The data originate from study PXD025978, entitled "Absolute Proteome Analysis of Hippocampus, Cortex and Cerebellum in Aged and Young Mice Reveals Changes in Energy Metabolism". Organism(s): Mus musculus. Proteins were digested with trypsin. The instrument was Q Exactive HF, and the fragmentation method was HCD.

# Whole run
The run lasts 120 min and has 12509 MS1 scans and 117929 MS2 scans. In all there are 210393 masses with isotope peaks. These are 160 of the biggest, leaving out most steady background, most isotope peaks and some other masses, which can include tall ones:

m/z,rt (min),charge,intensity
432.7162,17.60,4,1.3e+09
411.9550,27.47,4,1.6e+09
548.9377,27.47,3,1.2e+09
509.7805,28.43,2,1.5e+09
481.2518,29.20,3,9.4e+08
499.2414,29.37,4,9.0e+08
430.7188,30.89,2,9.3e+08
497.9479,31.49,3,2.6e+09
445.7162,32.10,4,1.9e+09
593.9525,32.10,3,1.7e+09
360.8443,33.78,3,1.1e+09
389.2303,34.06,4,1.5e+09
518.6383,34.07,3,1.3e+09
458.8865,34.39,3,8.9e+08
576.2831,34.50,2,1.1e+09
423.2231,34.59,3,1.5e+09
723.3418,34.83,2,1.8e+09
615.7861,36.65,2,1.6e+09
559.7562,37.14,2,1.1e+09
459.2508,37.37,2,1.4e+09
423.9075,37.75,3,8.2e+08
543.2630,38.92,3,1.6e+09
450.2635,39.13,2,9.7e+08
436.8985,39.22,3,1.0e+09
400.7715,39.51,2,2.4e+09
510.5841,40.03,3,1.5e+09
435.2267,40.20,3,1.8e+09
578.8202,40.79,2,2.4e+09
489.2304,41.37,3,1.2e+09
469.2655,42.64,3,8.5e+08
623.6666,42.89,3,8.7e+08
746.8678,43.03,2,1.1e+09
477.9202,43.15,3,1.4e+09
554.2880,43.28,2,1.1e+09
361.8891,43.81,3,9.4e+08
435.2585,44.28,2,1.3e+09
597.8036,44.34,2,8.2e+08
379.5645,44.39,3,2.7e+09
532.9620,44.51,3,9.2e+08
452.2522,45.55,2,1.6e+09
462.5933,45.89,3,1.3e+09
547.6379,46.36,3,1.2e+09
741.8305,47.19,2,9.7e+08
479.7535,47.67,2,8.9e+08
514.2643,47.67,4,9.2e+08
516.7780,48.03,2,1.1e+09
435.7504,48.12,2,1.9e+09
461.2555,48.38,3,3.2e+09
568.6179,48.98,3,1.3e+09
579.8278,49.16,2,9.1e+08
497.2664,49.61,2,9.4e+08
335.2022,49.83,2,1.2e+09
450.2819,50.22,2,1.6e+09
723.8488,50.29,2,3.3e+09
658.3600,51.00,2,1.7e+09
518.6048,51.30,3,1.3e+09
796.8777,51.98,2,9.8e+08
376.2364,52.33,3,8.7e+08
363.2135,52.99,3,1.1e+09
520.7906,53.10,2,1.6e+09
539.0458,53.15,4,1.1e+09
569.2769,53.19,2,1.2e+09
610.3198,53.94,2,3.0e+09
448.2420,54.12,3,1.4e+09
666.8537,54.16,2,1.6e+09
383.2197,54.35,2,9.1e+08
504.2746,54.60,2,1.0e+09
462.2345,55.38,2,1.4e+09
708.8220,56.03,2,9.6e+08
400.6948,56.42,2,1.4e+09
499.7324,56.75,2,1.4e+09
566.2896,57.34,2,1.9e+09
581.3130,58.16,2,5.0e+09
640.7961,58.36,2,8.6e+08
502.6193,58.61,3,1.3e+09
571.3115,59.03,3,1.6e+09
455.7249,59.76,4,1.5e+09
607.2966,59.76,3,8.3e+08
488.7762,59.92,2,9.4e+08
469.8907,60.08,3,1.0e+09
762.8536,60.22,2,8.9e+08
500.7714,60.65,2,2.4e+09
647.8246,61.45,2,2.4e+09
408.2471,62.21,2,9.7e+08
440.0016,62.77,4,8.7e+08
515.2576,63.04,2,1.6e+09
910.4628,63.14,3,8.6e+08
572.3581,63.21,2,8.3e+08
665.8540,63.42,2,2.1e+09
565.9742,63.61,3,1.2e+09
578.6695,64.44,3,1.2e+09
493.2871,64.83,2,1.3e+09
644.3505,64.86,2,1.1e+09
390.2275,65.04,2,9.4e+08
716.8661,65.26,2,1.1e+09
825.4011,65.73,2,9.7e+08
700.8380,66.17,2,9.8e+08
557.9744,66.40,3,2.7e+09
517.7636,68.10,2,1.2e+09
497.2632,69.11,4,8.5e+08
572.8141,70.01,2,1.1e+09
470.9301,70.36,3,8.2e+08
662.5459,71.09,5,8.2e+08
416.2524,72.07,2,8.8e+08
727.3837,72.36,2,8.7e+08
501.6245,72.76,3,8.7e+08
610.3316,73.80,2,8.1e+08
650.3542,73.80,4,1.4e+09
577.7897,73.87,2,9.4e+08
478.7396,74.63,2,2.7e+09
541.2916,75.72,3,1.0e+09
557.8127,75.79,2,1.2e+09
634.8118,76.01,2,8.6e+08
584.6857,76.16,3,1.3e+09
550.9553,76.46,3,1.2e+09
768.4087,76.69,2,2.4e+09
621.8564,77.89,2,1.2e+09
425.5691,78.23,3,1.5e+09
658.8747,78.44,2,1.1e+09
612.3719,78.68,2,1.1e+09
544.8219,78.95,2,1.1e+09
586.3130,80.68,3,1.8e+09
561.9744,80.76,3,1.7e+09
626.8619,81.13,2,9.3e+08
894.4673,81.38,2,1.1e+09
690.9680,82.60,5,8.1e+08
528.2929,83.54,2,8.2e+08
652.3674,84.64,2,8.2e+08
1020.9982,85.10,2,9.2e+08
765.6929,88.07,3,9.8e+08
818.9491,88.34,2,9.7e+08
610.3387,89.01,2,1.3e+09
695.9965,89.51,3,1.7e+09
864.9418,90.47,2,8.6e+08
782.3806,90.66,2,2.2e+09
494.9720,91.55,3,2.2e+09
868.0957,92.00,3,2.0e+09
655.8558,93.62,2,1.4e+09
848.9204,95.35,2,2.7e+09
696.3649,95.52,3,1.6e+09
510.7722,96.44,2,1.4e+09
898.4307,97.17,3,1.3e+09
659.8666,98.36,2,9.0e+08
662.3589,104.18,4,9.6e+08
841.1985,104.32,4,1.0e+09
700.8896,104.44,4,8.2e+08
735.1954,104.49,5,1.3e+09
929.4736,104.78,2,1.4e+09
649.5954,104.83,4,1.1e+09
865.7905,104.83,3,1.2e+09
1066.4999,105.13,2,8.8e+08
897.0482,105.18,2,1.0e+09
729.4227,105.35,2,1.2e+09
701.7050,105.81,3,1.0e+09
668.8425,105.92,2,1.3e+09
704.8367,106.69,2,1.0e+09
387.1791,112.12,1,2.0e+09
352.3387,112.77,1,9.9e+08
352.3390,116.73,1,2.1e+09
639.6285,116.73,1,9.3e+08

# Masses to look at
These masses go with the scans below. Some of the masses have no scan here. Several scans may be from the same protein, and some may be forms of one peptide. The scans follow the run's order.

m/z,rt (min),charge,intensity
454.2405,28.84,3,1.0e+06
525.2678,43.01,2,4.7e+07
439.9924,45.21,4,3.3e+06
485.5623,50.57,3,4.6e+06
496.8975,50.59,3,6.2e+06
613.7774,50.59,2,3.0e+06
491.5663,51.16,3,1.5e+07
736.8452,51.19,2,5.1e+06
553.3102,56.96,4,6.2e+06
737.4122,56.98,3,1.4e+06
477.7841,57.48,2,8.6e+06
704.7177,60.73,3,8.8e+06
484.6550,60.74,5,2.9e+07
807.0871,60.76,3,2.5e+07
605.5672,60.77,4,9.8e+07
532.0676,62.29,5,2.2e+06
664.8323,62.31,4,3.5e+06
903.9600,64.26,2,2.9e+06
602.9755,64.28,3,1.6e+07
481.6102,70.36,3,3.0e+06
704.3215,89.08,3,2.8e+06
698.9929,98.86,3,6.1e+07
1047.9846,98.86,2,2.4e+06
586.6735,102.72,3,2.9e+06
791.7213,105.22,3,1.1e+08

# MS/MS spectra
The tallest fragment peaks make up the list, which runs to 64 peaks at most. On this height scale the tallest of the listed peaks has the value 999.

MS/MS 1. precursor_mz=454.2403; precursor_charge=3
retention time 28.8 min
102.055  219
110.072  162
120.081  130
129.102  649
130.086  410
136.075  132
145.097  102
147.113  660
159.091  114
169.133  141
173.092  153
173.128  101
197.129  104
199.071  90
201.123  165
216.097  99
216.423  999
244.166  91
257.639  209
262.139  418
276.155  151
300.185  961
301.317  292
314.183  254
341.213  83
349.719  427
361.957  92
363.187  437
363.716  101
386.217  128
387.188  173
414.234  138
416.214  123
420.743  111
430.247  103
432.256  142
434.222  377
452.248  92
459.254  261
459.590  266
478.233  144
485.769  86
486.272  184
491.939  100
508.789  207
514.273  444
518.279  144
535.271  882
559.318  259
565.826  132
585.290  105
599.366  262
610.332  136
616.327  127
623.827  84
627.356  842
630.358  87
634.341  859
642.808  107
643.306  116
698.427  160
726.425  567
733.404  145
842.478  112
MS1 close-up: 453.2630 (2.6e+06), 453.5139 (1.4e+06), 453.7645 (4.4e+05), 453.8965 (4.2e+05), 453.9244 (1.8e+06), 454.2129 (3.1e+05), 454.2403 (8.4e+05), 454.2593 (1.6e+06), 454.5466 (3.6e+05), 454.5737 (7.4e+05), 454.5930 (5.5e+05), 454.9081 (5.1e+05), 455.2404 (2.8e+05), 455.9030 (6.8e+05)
Annotated peaks: 147.11 = y1, 276.16 = y2, 518.28 = y4, 452.25 = y7++, 508.79 = y8++, 559.32 = y9++, 623.83 = y10++, 129.10 = y1-H2O, 130.09 = y1-NH3, 387.19 = y3-H2O, 363.19 = b6-NH3++, 216.10 = a2, 102.06 = imm(E)
Best hit: NETLRQTIEEK (99%)
From: Thyroid hormone receptor interactor 11 (Trip11, B2RY51)
Further peaks fit a co-eluting peptide: TQRQLVVTATDK/3 at m/z 453.93, with 262.14 = y2, 386.22 = b3, 434.22 = y4, 514.27 = b4, 535.27 = y5, 627.36 = b5, 634.34 = y6, 726.43 = b6, 733.40 = y7

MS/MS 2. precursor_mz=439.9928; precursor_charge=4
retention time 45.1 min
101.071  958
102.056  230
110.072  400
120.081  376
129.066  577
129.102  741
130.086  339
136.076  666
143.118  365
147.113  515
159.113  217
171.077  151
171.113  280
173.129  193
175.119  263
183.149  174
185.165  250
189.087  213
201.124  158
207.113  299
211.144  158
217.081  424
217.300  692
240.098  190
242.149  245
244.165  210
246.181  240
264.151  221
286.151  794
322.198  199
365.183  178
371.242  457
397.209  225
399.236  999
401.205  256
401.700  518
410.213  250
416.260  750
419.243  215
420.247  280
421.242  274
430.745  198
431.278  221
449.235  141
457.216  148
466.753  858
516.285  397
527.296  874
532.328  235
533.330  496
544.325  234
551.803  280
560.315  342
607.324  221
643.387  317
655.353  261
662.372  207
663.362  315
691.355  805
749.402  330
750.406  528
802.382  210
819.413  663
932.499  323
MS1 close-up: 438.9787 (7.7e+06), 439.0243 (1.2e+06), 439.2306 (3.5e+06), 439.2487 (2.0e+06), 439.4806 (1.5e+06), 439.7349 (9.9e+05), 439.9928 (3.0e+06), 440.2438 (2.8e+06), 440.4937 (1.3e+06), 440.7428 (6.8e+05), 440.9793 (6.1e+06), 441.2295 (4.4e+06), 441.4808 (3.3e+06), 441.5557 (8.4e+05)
Annotated peaks: 147.11 = y1, 560.32 = y4, 691.36 = y5, 819.41 = y6, 410.21 = y6++, 932.50 = y7, 466.75 = y7++, 516.29 = y8++, 551.80 = y9++, 286.15 = b2, 399.24 = b3, 527.30 = b4, 264.15 = b4++, 655.35 = b5, 129.10 = y1-H2O, 130.09 = y1-NH3, 802.38 = y6-NH3, 401.21 = y6-H2O++, 401.70 = y6-NH3++, 607.32 = y10-NH3++, 371.24 = a3, 143.12 = internal AV-CO, 171.11 = internal AV, 242.15 = internal LQ, 101.07 = imm(Q), 102.06 = imm(E)
Best hit: RELQQAVLQMEQRK (99%)
From: Nucleobindin-1 (Nucb1, Q02819)

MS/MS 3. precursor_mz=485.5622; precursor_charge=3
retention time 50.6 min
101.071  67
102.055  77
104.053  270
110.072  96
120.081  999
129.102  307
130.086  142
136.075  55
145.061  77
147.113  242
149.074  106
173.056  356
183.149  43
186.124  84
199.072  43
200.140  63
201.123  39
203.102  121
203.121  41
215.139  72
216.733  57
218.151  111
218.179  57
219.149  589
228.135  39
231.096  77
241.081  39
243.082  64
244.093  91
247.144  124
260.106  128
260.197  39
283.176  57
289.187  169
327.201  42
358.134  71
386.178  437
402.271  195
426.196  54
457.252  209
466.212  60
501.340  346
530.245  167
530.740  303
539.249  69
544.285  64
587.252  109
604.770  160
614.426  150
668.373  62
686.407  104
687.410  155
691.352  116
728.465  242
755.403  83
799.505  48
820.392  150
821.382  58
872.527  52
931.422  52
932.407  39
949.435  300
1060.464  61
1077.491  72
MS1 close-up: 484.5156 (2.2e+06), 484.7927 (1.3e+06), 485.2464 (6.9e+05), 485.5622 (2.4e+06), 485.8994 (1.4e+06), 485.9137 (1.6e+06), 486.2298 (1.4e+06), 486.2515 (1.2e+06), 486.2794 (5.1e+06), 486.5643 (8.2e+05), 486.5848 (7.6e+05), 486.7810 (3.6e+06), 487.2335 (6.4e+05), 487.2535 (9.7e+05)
Annotated peaks: 147.11 = y1, 457.25 = y4, 544.29 = y5, 691.35 = y6, 820.39 = y7, 949.44 = y8, 1077.49 = y9, 539.25 = y9++, 604.77 = y10++, 247.14 = b2, 129.10 = y1-H2O, 130.09 = y1-NH3, 186.12 = y2-H2O, 931.42 = y8-H2O, 932.41 = y8-NH3, 466.21 = y8-H2O++, 1060.46 = y9-NH3, 530.25 = y9-H2O++, 530.74 = y9-NH3++, 219.15 = a2, 260.11 = internal MQ, 101.07 = imm(Q), 102.06 = imm(E), 104.05 = imm(M), 120.08 = imm(F)
Best hit: FVMQEEFSRD(-h2o)GK (80%)
From: Protein disulfide-isomerase A3 (Pdia3, P27773), if the peptide is right

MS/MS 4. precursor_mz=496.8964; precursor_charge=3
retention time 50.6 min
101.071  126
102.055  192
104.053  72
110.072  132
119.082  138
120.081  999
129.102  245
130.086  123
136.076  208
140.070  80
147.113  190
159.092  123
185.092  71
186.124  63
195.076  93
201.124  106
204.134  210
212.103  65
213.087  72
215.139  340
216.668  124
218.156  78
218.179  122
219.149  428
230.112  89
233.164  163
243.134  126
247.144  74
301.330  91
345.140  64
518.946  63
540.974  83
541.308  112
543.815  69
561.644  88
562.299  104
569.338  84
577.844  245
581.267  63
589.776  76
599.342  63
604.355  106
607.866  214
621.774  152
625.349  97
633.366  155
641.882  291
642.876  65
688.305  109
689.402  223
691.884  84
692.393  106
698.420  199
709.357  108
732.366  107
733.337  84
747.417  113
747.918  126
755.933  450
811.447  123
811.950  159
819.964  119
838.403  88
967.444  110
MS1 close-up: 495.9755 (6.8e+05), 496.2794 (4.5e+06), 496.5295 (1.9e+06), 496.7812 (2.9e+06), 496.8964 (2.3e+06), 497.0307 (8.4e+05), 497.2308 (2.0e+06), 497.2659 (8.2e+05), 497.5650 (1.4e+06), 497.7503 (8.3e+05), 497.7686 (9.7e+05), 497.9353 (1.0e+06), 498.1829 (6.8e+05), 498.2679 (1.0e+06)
Annotated peaks: 147.11 = y1, 204.13 = y2, 562.30 = y5, 709.36 = y6, 838.40 = y7, 967.44 = y8, 621.77 = y10++, 247.14 = b2, 129.10 = y1-H2O, 130.09 = y1-NH3, 186.12 = y2-H2O, 589.78 = y10-CH4SO++, 219.15 = a2, 101.07 = imm(Q), 102.06 = imm(E), 104.05 = imm(M), 120.08 = imm(F)
Best hit: FVM(ox)QEEFSRDGK (99%)
From: Protein disulfide-isomerase A3 (Pdia3, P27773)

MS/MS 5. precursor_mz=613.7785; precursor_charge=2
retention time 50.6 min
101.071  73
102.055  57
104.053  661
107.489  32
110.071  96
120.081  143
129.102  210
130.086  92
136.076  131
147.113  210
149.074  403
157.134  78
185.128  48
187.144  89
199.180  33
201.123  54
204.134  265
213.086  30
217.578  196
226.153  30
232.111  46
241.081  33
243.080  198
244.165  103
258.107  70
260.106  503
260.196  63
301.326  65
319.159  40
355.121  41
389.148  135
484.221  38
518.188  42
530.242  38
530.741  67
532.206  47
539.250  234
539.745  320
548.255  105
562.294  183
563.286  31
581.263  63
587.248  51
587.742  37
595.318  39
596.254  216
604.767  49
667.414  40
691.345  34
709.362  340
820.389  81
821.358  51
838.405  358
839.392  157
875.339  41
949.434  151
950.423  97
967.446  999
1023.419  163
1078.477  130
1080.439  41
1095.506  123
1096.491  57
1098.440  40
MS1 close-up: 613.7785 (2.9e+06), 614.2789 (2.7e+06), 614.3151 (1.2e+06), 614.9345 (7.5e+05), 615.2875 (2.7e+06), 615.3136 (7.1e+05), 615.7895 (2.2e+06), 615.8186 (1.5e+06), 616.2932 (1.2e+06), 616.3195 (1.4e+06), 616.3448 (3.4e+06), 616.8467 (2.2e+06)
Relative to scan 4, the neutral mass is about 262.12 Da lighter. The two peak together, so the shorter may have broken off the longer in the ion source. Shared peaks include that scan's y1, y2, y5, y6, y7 and y8.
Annotated peaks: 147.11 = y1, 204.13 = y2, 319.16 = y3, 562.29 = y5, 709.36 = y6, 838.41 = y7, 967.45 = y8, 1095.51 = y9, 548.26 = y9++, 260.11 = b2, 389.15 = b3, 518.19 = b4, 1023.42 = b8, 1080.44 = b9, 129.10 = y1-H2O, 130.09 = y1-NH3, 691.35 = y6-H2O, 820.39 = y7-H2O, 949.43 = y8-H2O, 950.42 = y8-NH3, 1078.48 = y9-NH3, 539.25 = y9-H2O++, 539.75 = y9-NH3++, 243.08 = b2-NH3, 532.21 = b9-NH3++, 232.11 = a2, 604.77 = p-H2O++, 258.11 = internal QE, 101.07 = imm(Q), 102.06 = imm(E), 104.05 = imm(M), 120.08 = imm(F)
Best hit: MQEEFSRDGK (99%)
From: Protein disulfide-isomerase A3 (Pdia3, P27773)

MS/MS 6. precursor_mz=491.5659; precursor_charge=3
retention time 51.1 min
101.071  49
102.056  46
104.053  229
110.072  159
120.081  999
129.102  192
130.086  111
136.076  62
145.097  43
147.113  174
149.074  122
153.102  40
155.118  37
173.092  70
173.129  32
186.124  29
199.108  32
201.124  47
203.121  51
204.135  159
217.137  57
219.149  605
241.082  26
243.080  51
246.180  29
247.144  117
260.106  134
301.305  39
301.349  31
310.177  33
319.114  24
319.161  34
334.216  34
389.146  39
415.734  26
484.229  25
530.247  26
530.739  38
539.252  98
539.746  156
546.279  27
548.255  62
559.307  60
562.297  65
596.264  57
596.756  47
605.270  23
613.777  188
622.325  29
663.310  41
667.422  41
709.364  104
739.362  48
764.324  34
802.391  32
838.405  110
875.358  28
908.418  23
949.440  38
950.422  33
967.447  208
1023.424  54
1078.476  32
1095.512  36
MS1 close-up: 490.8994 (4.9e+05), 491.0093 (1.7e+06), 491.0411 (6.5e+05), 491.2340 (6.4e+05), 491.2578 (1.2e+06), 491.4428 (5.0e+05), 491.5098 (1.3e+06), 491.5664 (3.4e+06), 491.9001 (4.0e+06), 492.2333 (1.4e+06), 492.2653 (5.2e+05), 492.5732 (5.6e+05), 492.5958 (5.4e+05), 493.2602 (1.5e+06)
Against scan 4, the neutral mass is about 15.99 Da lighter. The peaks in common include scan 4's b2, y1, y2, y5, y6, y7 and y8. Moved by the same mass, divided by the ion's charge: that scan's y10++ to 613.78.
Annotated peaks: 147.11 = y1, 204.14 = y2, 319.16 = y3, 562.30 = y5, 709.36 = y6, 838.41 = y7, 967.45 = y8, 484.23 = y8++, 1095.51 = y9, 548.26 = y9++, 613.78 = y10++, 663.31 = y11++, 247.14 = b2, 764.32 = b6, 129.10 = y1-H2O, 130.09 = y1-NH3, 186.12 = y2-H2O, 949.44 = y8-H2O, 950.42 = y8-NH3, 1078.48 = y9-NH3, 539.25 = y9-H2O++, 539.75 = y9-NH3++, 605.27 = y10-NH3++, 219.15 = a2, 260.11 = internal MQ, 389.15 = internal MQE, 101.07 = imm(Q), 102.06 = imm(E), 104.05 = imm(M), 120.08 = imm(F)
Best hit: FVMQEEFSRDGK (99%)
From: Protein disulfide-isomerase A3 (Pdia3, P27773)

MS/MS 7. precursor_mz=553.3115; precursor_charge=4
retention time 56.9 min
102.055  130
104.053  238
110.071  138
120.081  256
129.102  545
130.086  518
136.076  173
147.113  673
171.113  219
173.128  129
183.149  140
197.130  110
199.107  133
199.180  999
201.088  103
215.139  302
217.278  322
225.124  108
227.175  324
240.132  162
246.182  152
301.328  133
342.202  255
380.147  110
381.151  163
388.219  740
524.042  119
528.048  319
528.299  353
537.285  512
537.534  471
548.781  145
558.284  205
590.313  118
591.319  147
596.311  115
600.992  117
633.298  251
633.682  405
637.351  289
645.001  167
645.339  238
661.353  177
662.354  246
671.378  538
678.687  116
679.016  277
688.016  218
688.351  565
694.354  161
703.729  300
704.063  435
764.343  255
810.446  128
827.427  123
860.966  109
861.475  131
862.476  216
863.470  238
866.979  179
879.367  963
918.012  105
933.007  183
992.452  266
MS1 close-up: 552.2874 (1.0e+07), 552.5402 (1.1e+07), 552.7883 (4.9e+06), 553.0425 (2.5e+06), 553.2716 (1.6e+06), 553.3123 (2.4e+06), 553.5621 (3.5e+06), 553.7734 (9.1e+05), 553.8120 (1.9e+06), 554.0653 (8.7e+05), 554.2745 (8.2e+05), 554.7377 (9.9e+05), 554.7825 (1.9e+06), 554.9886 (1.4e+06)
Annotated peaks: 147.11 = y1, 246.18 = y2, 637.35 = y12++, 633.68 = y17+++, 671.38 = y18+++, 703.73 = y19+++, 528.05 = y19++++, 199.11 = b2, 860.97 = b16++, 129.10 = y1-H2O, 130.09 = y1-NH3, 171.11 = a2, 104.05 = imm(M), 528.30 = y19++++ isotope, 704.06 = y19+++ isotope, 861.48 = b16++ isotope
Best hit: TPINRNQLTQNRGLGGIMVK (85%)
From: Metastasis-associated protein MTA2 (Mta2, Q9R190)

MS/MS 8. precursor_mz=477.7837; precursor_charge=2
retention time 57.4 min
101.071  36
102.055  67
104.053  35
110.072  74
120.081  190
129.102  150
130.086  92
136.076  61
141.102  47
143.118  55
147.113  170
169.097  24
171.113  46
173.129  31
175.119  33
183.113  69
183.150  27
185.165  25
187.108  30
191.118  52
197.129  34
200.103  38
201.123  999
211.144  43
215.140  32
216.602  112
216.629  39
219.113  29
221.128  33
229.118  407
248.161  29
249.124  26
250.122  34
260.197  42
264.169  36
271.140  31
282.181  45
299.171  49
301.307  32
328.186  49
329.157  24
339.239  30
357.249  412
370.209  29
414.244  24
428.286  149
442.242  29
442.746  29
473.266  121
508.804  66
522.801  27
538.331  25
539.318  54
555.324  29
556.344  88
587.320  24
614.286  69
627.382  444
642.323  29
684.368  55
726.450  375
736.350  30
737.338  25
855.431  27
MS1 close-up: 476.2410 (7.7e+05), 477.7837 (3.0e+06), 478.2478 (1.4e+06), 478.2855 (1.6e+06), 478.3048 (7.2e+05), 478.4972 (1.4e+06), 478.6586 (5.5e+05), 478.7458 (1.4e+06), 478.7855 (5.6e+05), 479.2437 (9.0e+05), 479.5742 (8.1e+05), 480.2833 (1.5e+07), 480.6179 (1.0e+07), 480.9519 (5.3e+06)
Annotated peaks: 147.11 = y1, 260.20 = y2, 357.25 = y3, 428.29 = y4, 556.34 = y5, 627.38 = y6, 726.45 = y7, 229.12 = b2, 328.19 = b3, 129.10 = y1-H2O, 130.09 = y1-NH3, 339.24 = y3-H2O, 539.32 = y5-NH3, 201.12 = a2, 141.10 = internal AP-CO, 143.12 = internal VA-CO, 169.10 = internal AP, 171.11 = internal VA, 183.15 = internal PL-CO, 200.10 = internal AQ, 211.14 = internal PL, 271.14 = internal AQA, 282.18 = internal APL, 299.17 = internal VAQ, 370.21 = internal VAQA, 101.07 = imm(Q)
Best hit: DLVAQAPLK (99%)
From: Metastasis-associated protein MTA2 (Mta2, Q9R190)

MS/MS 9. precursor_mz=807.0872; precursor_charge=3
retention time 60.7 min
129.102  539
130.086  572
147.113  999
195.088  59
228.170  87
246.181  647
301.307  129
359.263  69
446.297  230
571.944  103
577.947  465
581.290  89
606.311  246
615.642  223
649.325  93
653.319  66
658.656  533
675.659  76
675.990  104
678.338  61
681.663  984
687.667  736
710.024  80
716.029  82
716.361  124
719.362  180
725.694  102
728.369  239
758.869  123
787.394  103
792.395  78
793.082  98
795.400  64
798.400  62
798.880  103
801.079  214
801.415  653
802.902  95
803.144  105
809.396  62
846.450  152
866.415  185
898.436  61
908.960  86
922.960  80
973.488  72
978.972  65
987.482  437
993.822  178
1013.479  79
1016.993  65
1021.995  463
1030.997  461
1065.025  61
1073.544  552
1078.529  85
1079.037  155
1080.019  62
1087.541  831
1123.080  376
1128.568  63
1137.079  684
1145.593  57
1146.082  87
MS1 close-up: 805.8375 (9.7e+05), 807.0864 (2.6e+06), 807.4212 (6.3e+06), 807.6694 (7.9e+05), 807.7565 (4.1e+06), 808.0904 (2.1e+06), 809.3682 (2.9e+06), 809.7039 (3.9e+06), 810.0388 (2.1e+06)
Annotated peaks: 147.11 = y1, 246.18 = y2, 359.26 = y3, 446.30 = y4, 846.45 = y14++, 728.37 = b7, 581.29 = b10++, 758.87 = b13++, 809.40 = b14++, 866.42 = b15++, 922.96 = b16++, 987.48 = b17++, 1031.00 = b18++, 1087.54 = b19++, 1137.08 = b20++, 129.10 = y1-H2O, 130.09 = y1-NH3, 228.17 = y2-H2O, 973.49 = y16-NH3++, 978.97 = b17-NH3++, 1022.00 = b18-H2O++, 1078.53 = b19-H2O++, 1128.57 = b20-NH3++, 801.08 = p-H2O+++, 801.42 = p-NH3+++, 1079.04 = b19-H2O++ isotope
Best hit: AASNLRDNYRFAHTNIESLVK (99%)
From: Protein disulfide-isomerase A3 (Pdia3, P27773)

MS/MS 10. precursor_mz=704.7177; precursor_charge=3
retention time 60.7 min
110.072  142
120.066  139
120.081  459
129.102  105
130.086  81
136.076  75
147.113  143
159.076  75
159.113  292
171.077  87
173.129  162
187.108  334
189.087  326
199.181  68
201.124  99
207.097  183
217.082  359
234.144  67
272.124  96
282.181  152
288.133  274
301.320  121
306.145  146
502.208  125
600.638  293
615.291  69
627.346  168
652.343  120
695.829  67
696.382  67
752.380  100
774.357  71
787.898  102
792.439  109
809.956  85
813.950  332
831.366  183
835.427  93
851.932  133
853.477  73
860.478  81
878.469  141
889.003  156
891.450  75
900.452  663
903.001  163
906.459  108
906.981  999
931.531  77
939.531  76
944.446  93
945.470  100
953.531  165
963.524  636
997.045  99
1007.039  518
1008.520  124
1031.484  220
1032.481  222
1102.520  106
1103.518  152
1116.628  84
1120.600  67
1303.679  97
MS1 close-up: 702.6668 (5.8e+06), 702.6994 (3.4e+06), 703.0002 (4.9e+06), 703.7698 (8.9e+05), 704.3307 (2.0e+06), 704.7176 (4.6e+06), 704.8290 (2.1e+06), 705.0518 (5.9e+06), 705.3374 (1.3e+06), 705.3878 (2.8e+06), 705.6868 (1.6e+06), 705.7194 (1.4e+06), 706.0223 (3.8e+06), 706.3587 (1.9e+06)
Annotated peaks: 120.07 = y1, 207.10 = y2, 835.43 = y8, 906.46 = y9, 1120.60 = y11, 813.95 = y16++, 878.47 = y17++, 906.98 = y18++, 963.52 = y19++, 1007.04 = y20++, 187.11 = b2, 853.48 = b17++, 903.00 = b18++, 953.53 = b19++, 997.05 = b20++, 189.09 = y2-H2O, 282.18 = b3-H2O, 159.11 = a2, 173.13 = internal SL-CO, 201.12 = internal SL
Best hit: VSLGEGRPPVLTASRQGVTST (99%)
From: Isoform 2 of Armadillo repeat-containing protein 8 (Armc8, Q9DBR3-2)
Further peaks fit a co-eluting peptide: GTFASLSELHCDK/2 at m/z 704.33, with 147.11 = y1, 159.08 = b2, 306.15 = b3, 502.21 = y4, 615.29 = y5, 831.37 = y7, 944.45 = y8, 1031.48 = y9, 1102.52 = y10

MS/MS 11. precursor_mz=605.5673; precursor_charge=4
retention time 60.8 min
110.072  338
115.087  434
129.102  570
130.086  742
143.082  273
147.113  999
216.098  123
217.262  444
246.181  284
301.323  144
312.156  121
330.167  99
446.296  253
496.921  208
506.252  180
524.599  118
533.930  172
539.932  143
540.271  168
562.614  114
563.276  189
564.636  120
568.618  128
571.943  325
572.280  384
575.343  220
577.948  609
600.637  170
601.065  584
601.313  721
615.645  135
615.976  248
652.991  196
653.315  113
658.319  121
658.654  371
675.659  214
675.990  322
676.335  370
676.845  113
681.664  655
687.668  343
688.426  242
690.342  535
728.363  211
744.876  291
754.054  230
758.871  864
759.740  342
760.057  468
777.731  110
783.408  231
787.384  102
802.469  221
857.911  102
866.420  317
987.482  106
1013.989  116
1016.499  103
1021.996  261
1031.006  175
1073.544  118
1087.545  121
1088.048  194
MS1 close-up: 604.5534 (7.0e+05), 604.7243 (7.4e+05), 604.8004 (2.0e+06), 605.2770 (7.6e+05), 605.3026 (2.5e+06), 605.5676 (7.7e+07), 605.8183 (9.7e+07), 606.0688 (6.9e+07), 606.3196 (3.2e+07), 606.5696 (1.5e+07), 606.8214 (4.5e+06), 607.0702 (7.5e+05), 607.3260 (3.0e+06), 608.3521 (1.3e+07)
Same neutral mass as scan 9, in a different charge state and at about the same time. The peaks in common include scan 9's b13++, b15++, b17++, b18++, b19++, y1, y2 and y4.
Annotated peaks: 147.11 = y1, 246.18 = y2, 446.30 = y4, 575.34 = y5, 688.43 = y6, 802.47 = y7, 564.64 = y14+++, 759.74 = y19+++, 783.41 = y20+++, 143.08 = b2, 728.36 = b7, 690.34 = b12++, 758.87 = b13++, 506.25 = b13+++, 539.93 = b14+++, 866.42 = b15++, 577.95 = b15+++, 615.65 = b16+++, 987.48 = b17++, 658.65 = b17+++, 1031.01 = b18++, 687.67 = b18+++, 1087.55 = b19++, 129.10 = y1-H2O, 130.09 = y1-NH3, 572.28 = b10-H2O++, 857.91 = b15-NH3++, 1022.00 = b18-H2O++, 115.09 = a2, 601.07 = p-H2O++++, 601.31 = p-NH3++++, 216.10 = internal TN, 312.16 = internal IES-H2O, 330.17 = internal IES, 110.07 = imm(H), 540.27 = b14+++ isotope, 615.98 = b16+++ isotope, 1088.05 = b19++ isotope
Best hit: AASNLRDNYRFAHTNIESLVK (99%)
From: Protein disulfide-isomerase A3 (Pdia3, P27773)

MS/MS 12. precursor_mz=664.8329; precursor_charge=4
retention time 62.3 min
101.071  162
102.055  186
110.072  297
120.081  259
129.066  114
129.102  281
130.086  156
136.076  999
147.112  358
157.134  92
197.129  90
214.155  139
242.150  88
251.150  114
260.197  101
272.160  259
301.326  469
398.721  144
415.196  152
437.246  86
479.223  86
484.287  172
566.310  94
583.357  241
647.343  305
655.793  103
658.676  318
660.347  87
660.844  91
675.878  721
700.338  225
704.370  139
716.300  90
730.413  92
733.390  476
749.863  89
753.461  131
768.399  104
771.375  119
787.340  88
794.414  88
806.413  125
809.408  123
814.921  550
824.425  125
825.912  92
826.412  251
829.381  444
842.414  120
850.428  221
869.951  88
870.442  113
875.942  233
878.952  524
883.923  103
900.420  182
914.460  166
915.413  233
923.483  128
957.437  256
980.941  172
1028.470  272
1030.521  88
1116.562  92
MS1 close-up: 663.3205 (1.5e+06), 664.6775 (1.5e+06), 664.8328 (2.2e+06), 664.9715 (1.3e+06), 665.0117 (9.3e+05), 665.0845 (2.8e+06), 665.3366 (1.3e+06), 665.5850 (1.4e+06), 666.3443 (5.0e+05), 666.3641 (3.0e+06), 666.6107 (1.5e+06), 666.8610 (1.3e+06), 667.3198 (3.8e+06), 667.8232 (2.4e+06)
Annotated peaks: 147.11 = y1, 260.20 = y2, 484.29 = y4, 583.36 = y5, 753.46 = y7, 675.88 = y13++, 733.39 = y14++, 814.92 = y15++, 878.95 = y17++, 914.46 = y18++, 700.34 = b6, 829.38 = b7, 415.20 = b7++, 900.42 = b8, 957.44 = b9, 479.22 = b9++, 1028.47 = b10, 980.94 = b19++, 129.10 = y1-H2O, 130.09 = y1-NH3, 806.41 = y15-NH3++, 869.95 = y17-H2O++, 870.44 = y17-NH3++, 101.07 = internal AG-CO, 129.07 = internal AG, 251.15 = internal HL, 102.06 = imm(E), 110.07 = imm(H), 120.08 = imm(F), 136.08 = imm(Y)
Best hit: IFRD(-h2o)GEEAGAYDGPRTADGIVSHLK (60%); IFRDGE(-h2o)EAGAYDGPRTADGIVSHLK (25%)
The peaks do not settle the modification site.
From: Protein disulfide-isomerase A3 (Pdia3, P27773)

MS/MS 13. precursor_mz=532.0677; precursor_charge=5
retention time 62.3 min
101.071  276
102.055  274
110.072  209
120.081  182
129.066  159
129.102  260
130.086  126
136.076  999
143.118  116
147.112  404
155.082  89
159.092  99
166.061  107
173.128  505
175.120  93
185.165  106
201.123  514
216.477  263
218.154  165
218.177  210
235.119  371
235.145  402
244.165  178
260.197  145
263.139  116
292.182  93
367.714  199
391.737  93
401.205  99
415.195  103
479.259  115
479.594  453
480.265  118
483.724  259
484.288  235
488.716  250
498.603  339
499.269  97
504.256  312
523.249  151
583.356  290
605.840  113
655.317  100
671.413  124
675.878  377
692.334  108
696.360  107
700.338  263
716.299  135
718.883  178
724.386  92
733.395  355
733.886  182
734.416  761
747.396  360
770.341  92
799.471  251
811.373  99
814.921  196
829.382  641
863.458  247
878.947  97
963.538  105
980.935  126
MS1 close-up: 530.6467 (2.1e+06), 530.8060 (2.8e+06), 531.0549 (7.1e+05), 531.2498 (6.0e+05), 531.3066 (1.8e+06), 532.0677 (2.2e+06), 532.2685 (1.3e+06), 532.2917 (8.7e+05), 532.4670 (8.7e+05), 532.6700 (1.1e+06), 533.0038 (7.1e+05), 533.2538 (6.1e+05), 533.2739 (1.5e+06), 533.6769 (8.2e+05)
Annotated peaks: 147.11 = y1, 260.20 = y2, 484.29 = y4, 583.36 = y5, 292.18 = y5++, 675.88 = y13++, 733.40 = y14++, 814.92 = y15++, 878.95 = y17++, 700.34 = b6, 829.38 = b7, 415.20 = b7++, 980.94 = b19++, 129.10 = y1-H2O, 130.09 = y1-NH3, 724.39 = y14-H2O++, 811.37 = b7-H2O, 102.06 = imm(E), 110.07 = imm(H), 120.08 = imm(F), 136.08 = imm(Y)
Best hit: IFRD(-h2o)GEEAGAYDGPRTADGIVSHLK (25%); IFRDGE(-h2o)EAGAYDGPRTADGIVSHLK (10%)
The peaks do not settle the modification site.
From: Protein disulfide-isomerase A3 (Pdia3, P27773), if the peptide is right

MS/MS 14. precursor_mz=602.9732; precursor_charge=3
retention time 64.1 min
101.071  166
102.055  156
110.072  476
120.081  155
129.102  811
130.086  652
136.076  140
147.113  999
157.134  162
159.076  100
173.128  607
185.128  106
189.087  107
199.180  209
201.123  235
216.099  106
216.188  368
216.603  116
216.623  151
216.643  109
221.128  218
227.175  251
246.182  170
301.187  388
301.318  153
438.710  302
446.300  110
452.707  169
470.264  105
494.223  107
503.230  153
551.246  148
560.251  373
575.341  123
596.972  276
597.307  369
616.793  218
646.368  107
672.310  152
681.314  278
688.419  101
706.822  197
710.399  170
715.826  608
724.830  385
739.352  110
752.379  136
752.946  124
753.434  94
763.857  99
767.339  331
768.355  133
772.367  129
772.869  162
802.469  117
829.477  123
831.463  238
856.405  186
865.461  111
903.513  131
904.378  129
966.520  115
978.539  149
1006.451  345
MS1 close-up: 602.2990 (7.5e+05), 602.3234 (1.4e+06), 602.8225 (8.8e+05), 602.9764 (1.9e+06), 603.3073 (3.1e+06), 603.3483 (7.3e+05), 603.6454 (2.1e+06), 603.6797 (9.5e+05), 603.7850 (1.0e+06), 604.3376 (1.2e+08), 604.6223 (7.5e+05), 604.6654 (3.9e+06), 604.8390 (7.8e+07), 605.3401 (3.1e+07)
Against scan 9, the neutral mass is about 612.34 Da lighter. Recurring here: that scan's y1, y2 and y4. Moved by the same mass, divided by the ion's charge: scan 9's b13++ to 452.71 (b7++ here), b14++ to 503.23 (b8++ here), b15++ to 560.25 (b9++ here), b16++ to 616.79 (b10++ here), b17++ to 681.31 (b11++ here).
Annotated peaks: 147.11 = y1, 246.18 = y2, 446.30 = y4, 575.34 = y5, 688.42 = y6, 802.47 = y7, 903.51 = y8, 452.71 = b7++, 503.23 = b8++, 560.25 = b9++, 616.79 = b10++, 681.31 = b11++, 724.83 = b12++, 129.10 = y1-H2O, 130.09 = y1-NH3, 494.22 = b8-H2O++, 551.25 = b9-H2O++, 672.31 = b11-H2O++, 715.83 = b12-H2O++, 772.37 = b13-H2O++, 596.97 = p-H2O+++, 173.13 = internal SL-CO, 201.12 = internal SL, 216.10 = internal TN, 102.06 = imm(E), 110.07 = imm(H), 120.08 = imm(F), 136.08 = imm(Y), 597.31 = p-H2O+++ isotope, 772.87 = b13-H2O++ isotope
Best hit: DNYRFAHTNIESLVK (99%)
From: Protein disulfide-isomerase A3 (Pdia3, P27773)

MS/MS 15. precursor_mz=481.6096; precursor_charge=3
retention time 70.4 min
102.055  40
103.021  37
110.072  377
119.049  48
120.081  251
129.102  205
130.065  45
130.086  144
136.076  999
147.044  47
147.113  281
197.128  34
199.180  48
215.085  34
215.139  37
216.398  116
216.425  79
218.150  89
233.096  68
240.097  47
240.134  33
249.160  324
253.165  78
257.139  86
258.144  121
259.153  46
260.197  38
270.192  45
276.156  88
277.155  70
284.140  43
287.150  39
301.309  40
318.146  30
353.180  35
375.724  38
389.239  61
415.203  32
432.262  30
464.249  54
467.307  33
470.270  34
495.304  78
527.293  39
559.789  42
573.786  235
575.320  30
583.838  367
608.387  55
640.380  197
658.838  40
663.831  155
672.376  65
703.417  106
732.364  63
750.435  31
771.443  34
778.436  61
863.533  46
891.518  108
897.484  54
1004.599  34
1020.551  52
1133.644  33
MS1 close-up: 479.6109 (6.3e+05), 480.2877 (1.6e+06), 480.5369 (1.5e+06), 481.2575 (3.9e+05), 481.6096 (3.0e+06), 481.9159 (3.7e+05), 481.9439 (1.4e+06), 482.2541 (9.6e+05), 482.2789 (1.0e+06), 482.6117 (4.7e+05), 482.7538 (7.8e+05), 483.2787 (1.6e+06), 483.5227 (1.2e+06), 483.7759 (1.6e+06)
Annotated peaks: 147.11 = y1, 276.16 = y2, 389.24 = y3, 575.32 = y4, 672.38 = y5, 897.48 = y7, 527.29 = y8++, 583.84 = y9++, 640.38 = y10++, 277.16 = b2, 129.10 = y1-H2O, 130.09 = y1-NH3, 258.14 = y2-H2O, 249.16 = a2, 270.19 = internal IR, 284.14 = internal PW, 495.30 = internal IRPQ, 102.06 = imm(E), 136.08 = imm(Y)
Best hit: YLIRPQPWLEK (99%)
From: Alpha-(1,6)-fucosyltransferase (Fut8, Q9WTS2)

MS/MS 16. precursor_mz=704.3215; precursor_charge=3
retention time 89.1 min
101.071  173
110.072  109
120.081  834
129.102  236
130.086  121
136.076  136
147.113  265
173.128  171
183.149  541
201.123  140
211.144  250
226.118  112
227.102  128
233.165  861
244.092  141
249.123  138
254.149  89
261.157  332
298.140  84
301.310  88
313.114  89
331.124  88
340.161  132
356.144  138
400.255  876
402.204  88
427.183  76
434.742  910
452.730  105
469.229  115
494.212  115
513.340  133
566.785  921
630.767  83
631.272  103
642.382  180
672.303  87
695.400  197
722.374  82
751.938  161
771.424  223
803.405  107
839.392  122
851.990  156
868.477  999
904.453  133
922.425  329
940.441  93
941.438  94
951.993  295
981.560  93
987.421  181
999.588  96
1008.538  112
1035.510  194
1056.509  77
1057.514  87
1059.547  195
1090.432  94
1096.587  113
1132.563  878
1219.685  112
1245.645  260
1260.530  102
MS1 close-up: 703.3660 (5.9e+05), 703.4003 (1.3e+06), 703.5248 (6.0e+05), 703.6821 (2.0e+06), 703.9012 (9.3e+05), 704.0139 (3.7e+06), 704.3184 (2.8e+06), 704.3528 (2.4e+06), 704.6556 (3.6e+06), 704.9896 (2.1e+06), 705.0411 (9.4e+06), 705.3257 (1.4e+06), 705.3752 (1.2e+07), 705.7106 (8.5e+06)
Annotated peaks: 147.11 = y1, 987.42 = y8, 494.21 = y8++, 1090.43 = y9, 1260.53 = y11, 630.77 = y11++, 261.16 = b2, 129.10 = y1-H2O, 130.09 = y1-NH3, 233.17 = a2, 313.11 = internal QDS-H2O, 331.12 = internal QDS, 101.07 = imm(Q), 110.07 = imm(H), 120.08 = imm(F), 631.27 = y11++ isotope
Best hit: FIQDSIFGLCPHM(ox)TEDNK (90%)
From: Protein disulfide-isomerase A3 (Pdia3, P27773)

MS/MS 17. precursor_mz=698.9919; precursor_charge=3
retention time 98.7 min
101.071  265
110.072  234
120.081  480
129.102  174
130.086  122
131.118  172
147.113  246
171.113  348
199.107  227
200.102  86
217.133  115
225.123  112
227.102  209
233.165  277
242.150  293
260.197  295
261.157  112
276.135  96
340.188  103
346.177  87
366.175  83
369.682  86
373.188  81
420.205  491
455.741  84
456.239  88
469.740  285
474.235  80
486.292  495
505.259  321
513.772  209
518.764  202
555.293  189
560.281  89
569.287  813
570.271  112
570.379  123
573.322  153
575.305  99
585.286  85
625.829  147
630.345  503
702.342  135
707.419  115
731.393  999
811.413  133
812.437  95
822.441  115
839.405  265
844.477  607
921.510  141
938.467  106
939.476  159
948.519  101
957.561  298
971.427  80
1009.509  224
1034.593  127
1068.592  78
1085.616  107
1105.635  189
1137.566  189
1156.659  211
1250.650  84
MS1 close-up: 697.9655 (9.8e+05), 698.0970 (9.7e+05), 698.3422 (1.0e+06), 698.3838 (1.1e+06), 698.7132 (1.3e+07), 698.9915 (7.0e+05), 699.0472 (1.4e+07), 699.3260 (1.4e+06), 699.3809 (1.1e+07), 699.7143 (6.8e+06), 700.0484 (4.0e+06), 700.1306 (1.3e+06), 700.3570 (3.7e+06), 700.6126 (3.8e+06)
Against scan 16, this peptide measures about 15.99 Da lighter. Shared peaks include that scan's b2 and y1. Shifted by that mass: scan 16's y8 to 971.43.
Annotated peaks: 147.11 = y1, 971.43 = y8, 261.16 = b2, 129.10 = y1-H2O, 130.09 = y1-NH3, 233.17 = a2, 101.07 = imm(Q), 110.07 = imm(H), 120.08 = imm(F)
Best hit: FIQDSIFGLCPHMTEDNK (60%)
From: Protein disulfide-isomerase A3 (Pdia3, P27773), if the peptide is right
Further peaks fit a co-eluting peptide: TPFQVEHVAQLLTGSPELK/3 at m/z 698.71, with 199.11 = b2, 260.20 = y2, 346.18 = b3, 474.24 = b4, 486.29 = y4, 573.32 = y5, 630.35 = y6, 702.34 = b6, 731.39 = y7, 839.41 = b7, 844.48 = y8, 938.47 = b8, 957.56 = y9, 1009.51 = b9, 1085.62 = y10, 1137.57 = b10, 1156.66 = y11, 1250.65 = b11

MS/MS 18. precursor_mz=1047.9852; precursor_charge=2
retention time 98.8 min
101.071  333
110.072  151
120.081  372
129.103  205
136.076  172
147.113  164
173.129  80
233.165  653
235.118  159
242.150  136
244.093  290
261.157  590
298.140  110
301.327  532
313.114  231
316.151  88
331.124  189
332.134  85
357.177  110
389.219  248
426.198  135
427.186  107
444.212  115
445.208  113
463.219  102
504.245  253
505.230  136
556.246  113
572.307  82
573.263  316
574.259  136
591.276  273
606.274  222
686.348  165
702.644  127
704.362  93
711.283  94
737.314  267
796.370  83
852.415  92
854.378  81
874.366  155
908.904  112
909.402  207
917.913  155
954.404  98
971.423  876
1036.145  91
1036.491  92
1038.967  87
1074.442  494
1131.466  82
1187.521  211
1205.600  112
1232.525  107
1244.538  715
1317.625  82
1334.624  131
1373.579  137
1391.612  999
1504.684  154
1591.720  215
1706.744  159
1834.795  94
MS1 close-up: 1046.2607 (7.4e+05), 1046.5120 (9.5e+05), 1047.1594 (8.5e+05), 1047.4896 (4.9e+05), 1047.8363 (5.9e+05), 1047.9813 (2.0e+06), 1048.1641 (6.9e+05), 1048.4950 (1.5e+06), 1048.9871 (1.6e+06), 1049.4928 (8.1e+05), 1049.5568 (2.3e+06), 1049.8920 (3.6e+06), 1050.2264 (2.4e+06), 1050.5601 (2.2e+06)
Against scan 16, the neutral mass is about 15.99 Da lighter. The peaks in common include scan 16's b2 and y1. Shifted by that mass: scan 16's y8 to 971.42, y9 to 1074.44, y11 to 1244.54.
Annotated peaks: 147.11 = y1, 505.23 = y4, 606.27 = y5, 737.31 = y6, 874.37 = y7, 971.42 = y8, 1074.44 = y9, 1187.52 = y10, 1244.54 = y11, 1391.61 = y12, 1504.68 = y13, 1591.72 = y14, 796.37 = y14++, 1706.74 = y15, 261.16 = b2, 389.22 = b3, 504.25 = b4, 591.28 = b5, 704.36 = b6, 1834.80 = b16, 917.91 = b16++, 129.10 = y1-H2O, 954.40 = y8-NH3, 1373.58 = y12-H2O, 573.26 = b5-H2O, 574.26 = b5-NH3, 686.35 = b6-H2O, 908.90 = b16-H2O++, 909.40 = b16-NH3++, 233.17 = a2, 1038.97 = p-H2O++, 235.12 = internal PH, 242.15 = internal IQ, 244.09 = internal QD, 298.14 = internal DSI-H2O, 313.11 = internal QDS-H2O, 316.15 = internal DSI, 331.12 = internal QDS, 357.18 = internal IQD, 444.21 = internal IQDS, 463.22 = internal DSIF, 101.07 = imm(Q), 110.07 = imm(H), 120.08 = imm(F)
Best hit: FIQDSIFGLCPHMTEDNK (99%)
From: Protein disulfide-isomerase A3 (Pdia3, P27773)

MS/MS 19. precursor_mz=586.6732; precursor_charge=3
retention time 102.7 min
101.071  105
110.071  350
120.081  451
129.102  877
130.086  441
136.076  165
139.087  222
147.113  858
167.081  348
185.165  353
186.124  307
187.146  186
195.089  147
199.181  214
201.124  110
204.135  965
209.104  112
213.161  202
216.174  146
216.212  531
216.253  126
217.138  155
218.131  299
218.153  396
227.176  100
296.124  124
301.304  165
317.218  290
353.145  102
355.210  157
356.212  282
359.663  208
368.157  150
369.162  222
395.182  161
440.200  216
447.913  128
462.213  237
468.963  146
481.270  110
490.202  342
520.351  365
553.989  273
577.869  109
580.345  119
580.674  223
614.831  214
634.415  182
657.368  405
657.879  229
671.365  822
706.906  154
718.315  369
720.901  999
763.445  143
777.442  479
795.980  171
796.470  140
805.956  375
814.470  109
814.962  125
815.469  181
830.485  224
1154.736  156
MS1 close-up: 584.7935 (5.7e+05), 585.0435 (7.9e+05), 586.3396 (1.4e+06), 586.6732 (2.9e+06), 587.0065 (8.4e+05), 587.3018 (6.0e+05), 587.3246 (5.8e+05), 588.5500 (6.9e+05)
Annotated peaks: -
Best hit: no reliable match

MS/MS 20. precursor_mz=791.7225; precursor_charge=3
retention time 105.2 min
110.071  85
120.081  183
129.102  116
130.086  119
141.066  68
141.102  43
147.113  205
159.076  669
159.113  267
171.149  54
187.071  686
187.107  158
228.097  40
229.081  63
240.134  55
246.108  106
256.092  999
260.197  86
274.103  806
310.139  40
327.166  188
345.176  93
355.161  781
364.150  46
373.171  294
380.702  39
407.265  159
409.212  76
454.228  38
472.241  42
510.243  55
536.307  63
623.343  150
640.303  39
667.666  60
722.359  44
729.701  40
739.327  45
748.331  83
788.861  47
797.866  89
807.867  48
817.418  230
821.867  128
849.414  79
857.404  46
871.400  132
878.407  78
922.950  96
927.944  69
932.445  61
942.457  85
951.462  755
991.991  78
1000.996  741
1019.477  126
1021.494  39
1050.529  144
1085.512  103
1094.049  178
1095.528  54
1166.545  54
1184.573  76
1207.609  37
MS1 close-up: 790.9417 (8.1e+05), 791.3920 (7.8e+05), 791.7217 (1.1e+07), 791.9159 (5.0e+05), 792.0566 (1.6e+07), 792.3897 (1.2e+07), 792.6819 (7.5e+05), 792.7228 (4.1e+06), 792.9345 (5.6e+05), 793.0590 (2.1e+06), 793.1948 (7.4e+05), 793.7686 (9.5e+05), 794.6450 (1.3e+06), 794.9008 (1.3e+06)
Annotated peaks: 147.11 = y1, 260.20 = y2, 407.27 = y3, 536.31 = y4, 623.34 = y5, 380.70 = y6++, 817.42 = y7, 409.21 = y7++, 932.45 = y8, 1019.48 = y9, 510.24 = y9++, 1166.55 = y10, 849.41 = y14++, 922.95 = y15++, 951.46 = y16++, 1001.00 = y17++, 1050.53 = y18++, 1094.05 = y19++, 729.70 = y19+++, 187.07 = b2, 274.10 = b3, 373.17 = b4, 472.24 = b5, 1207.61 = b11, 129.10 = y1-H2O, 130.09 = y1-NH3, 942.46 = y16-H2O++, 991.99 = y17-H2O++, 256.09 = b3-H2O, 355.16 = b4-H2O, 454.23 = b5-H2O, 159.08 = a2, 246.11 = a3, 345.18 = a4, 159.11 = internal SV-CO, 187.11 = internal SV, 364.15 = internal SEF, 110.07 = imm(H), 120.08 = imm(F)
Best hit: DASVVGFFRDLFSDGHSEFLK (99%)
From: Protein disulfide-isomerase A3 (Pdia3, P27773)

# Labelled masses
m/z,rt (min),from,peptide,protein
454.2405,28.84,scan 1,NETLRQTIEEK,Trip11
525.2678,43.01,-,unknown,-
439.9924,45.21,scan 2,RELQQAVLQMEQRK,Nucb1
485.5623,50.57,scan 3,FVMQEEFSRD(-h2o)GK (uncertain),"Pdia3, if the peptide is right"
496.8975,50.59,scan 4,FVM(ox)QEEFSRDGK,Pdia3
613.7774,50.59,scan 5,MQEEFSRDGK,Pdia3
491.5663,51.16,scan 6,FVMQEEFSRDGK,Pdia3
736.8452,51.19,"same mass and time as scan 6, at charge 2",FVMQEEFSRDGK,Pdia3
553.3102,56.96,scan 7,TPINRNQLTQNRGLGGIMVK,Mta2
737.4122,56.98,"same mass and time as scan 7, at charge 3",TPINRNQLTQNRGLGGIMVK,Mta2
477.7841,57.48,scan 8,DLVAQAPLK,Mta2
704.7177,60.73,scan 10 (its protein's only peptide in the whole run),VSLGEGRPPVLTASRQGVTST,Armc8 (rests on one peptide)
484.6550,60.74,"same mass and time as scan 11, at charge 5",AASNLRDNYRFAHTNIESLVK,Pdia3
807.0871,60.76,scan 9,AASNLRDNYRFAHTNIESLVK,Pdia3
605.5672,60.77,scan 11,AASNLRDNYRFAHTNIESLVK,Pdia3
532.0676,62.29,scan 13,IFRD(-h2o)GEEAGAYDGPRTADGIVSHLK (only a guess),"Pdia3, if the peptide is right"
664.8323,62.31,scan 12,IFRD(-h2o)GEEAGAYDGPRTADGIVSHLK (site uncertain),Pdia3
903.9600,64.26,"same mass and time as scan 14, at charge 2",DNYRFAHTNIESLVK,Pdia3
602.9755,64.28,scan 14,DNYRFAHTNIESLVK,Pdia3
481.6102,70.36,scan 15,YLIRPQPWLEK,Fut8
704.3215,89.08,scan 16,FIQDSIFGLCPHM(ox)TEDNK,Pdia3
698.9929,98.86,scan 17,FIQDSIFGLCPHMTEDNK (uncertain),"Pdia3, if the peptide is right"
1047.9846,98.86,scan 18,FIQDSIFGLCPHMTEDNK,Pdia3
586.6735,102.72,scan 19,unknown,-
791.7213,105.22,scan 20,DASVVGFFRDLFSDGHSEFLK,Pdia3

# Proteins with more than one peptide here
- Scans 4, 5, 6, 9, 11, 12, 14, 16, 18 and 20: 7 peptides of Protein disulfide-isomerase A3 (Pdia3, P27773). These scans cover residues 105-129, 153-194, 235-252 and 336-347 of its 505 residues. Scans 3, 13 and 17 may belong here too.
- Scans 7 and 8: 2 peptides of Metastasis-associated protein MTA2 (Mta2, Q9R190). These scans cover residues 523-531 and 540-559 of its 668 residues.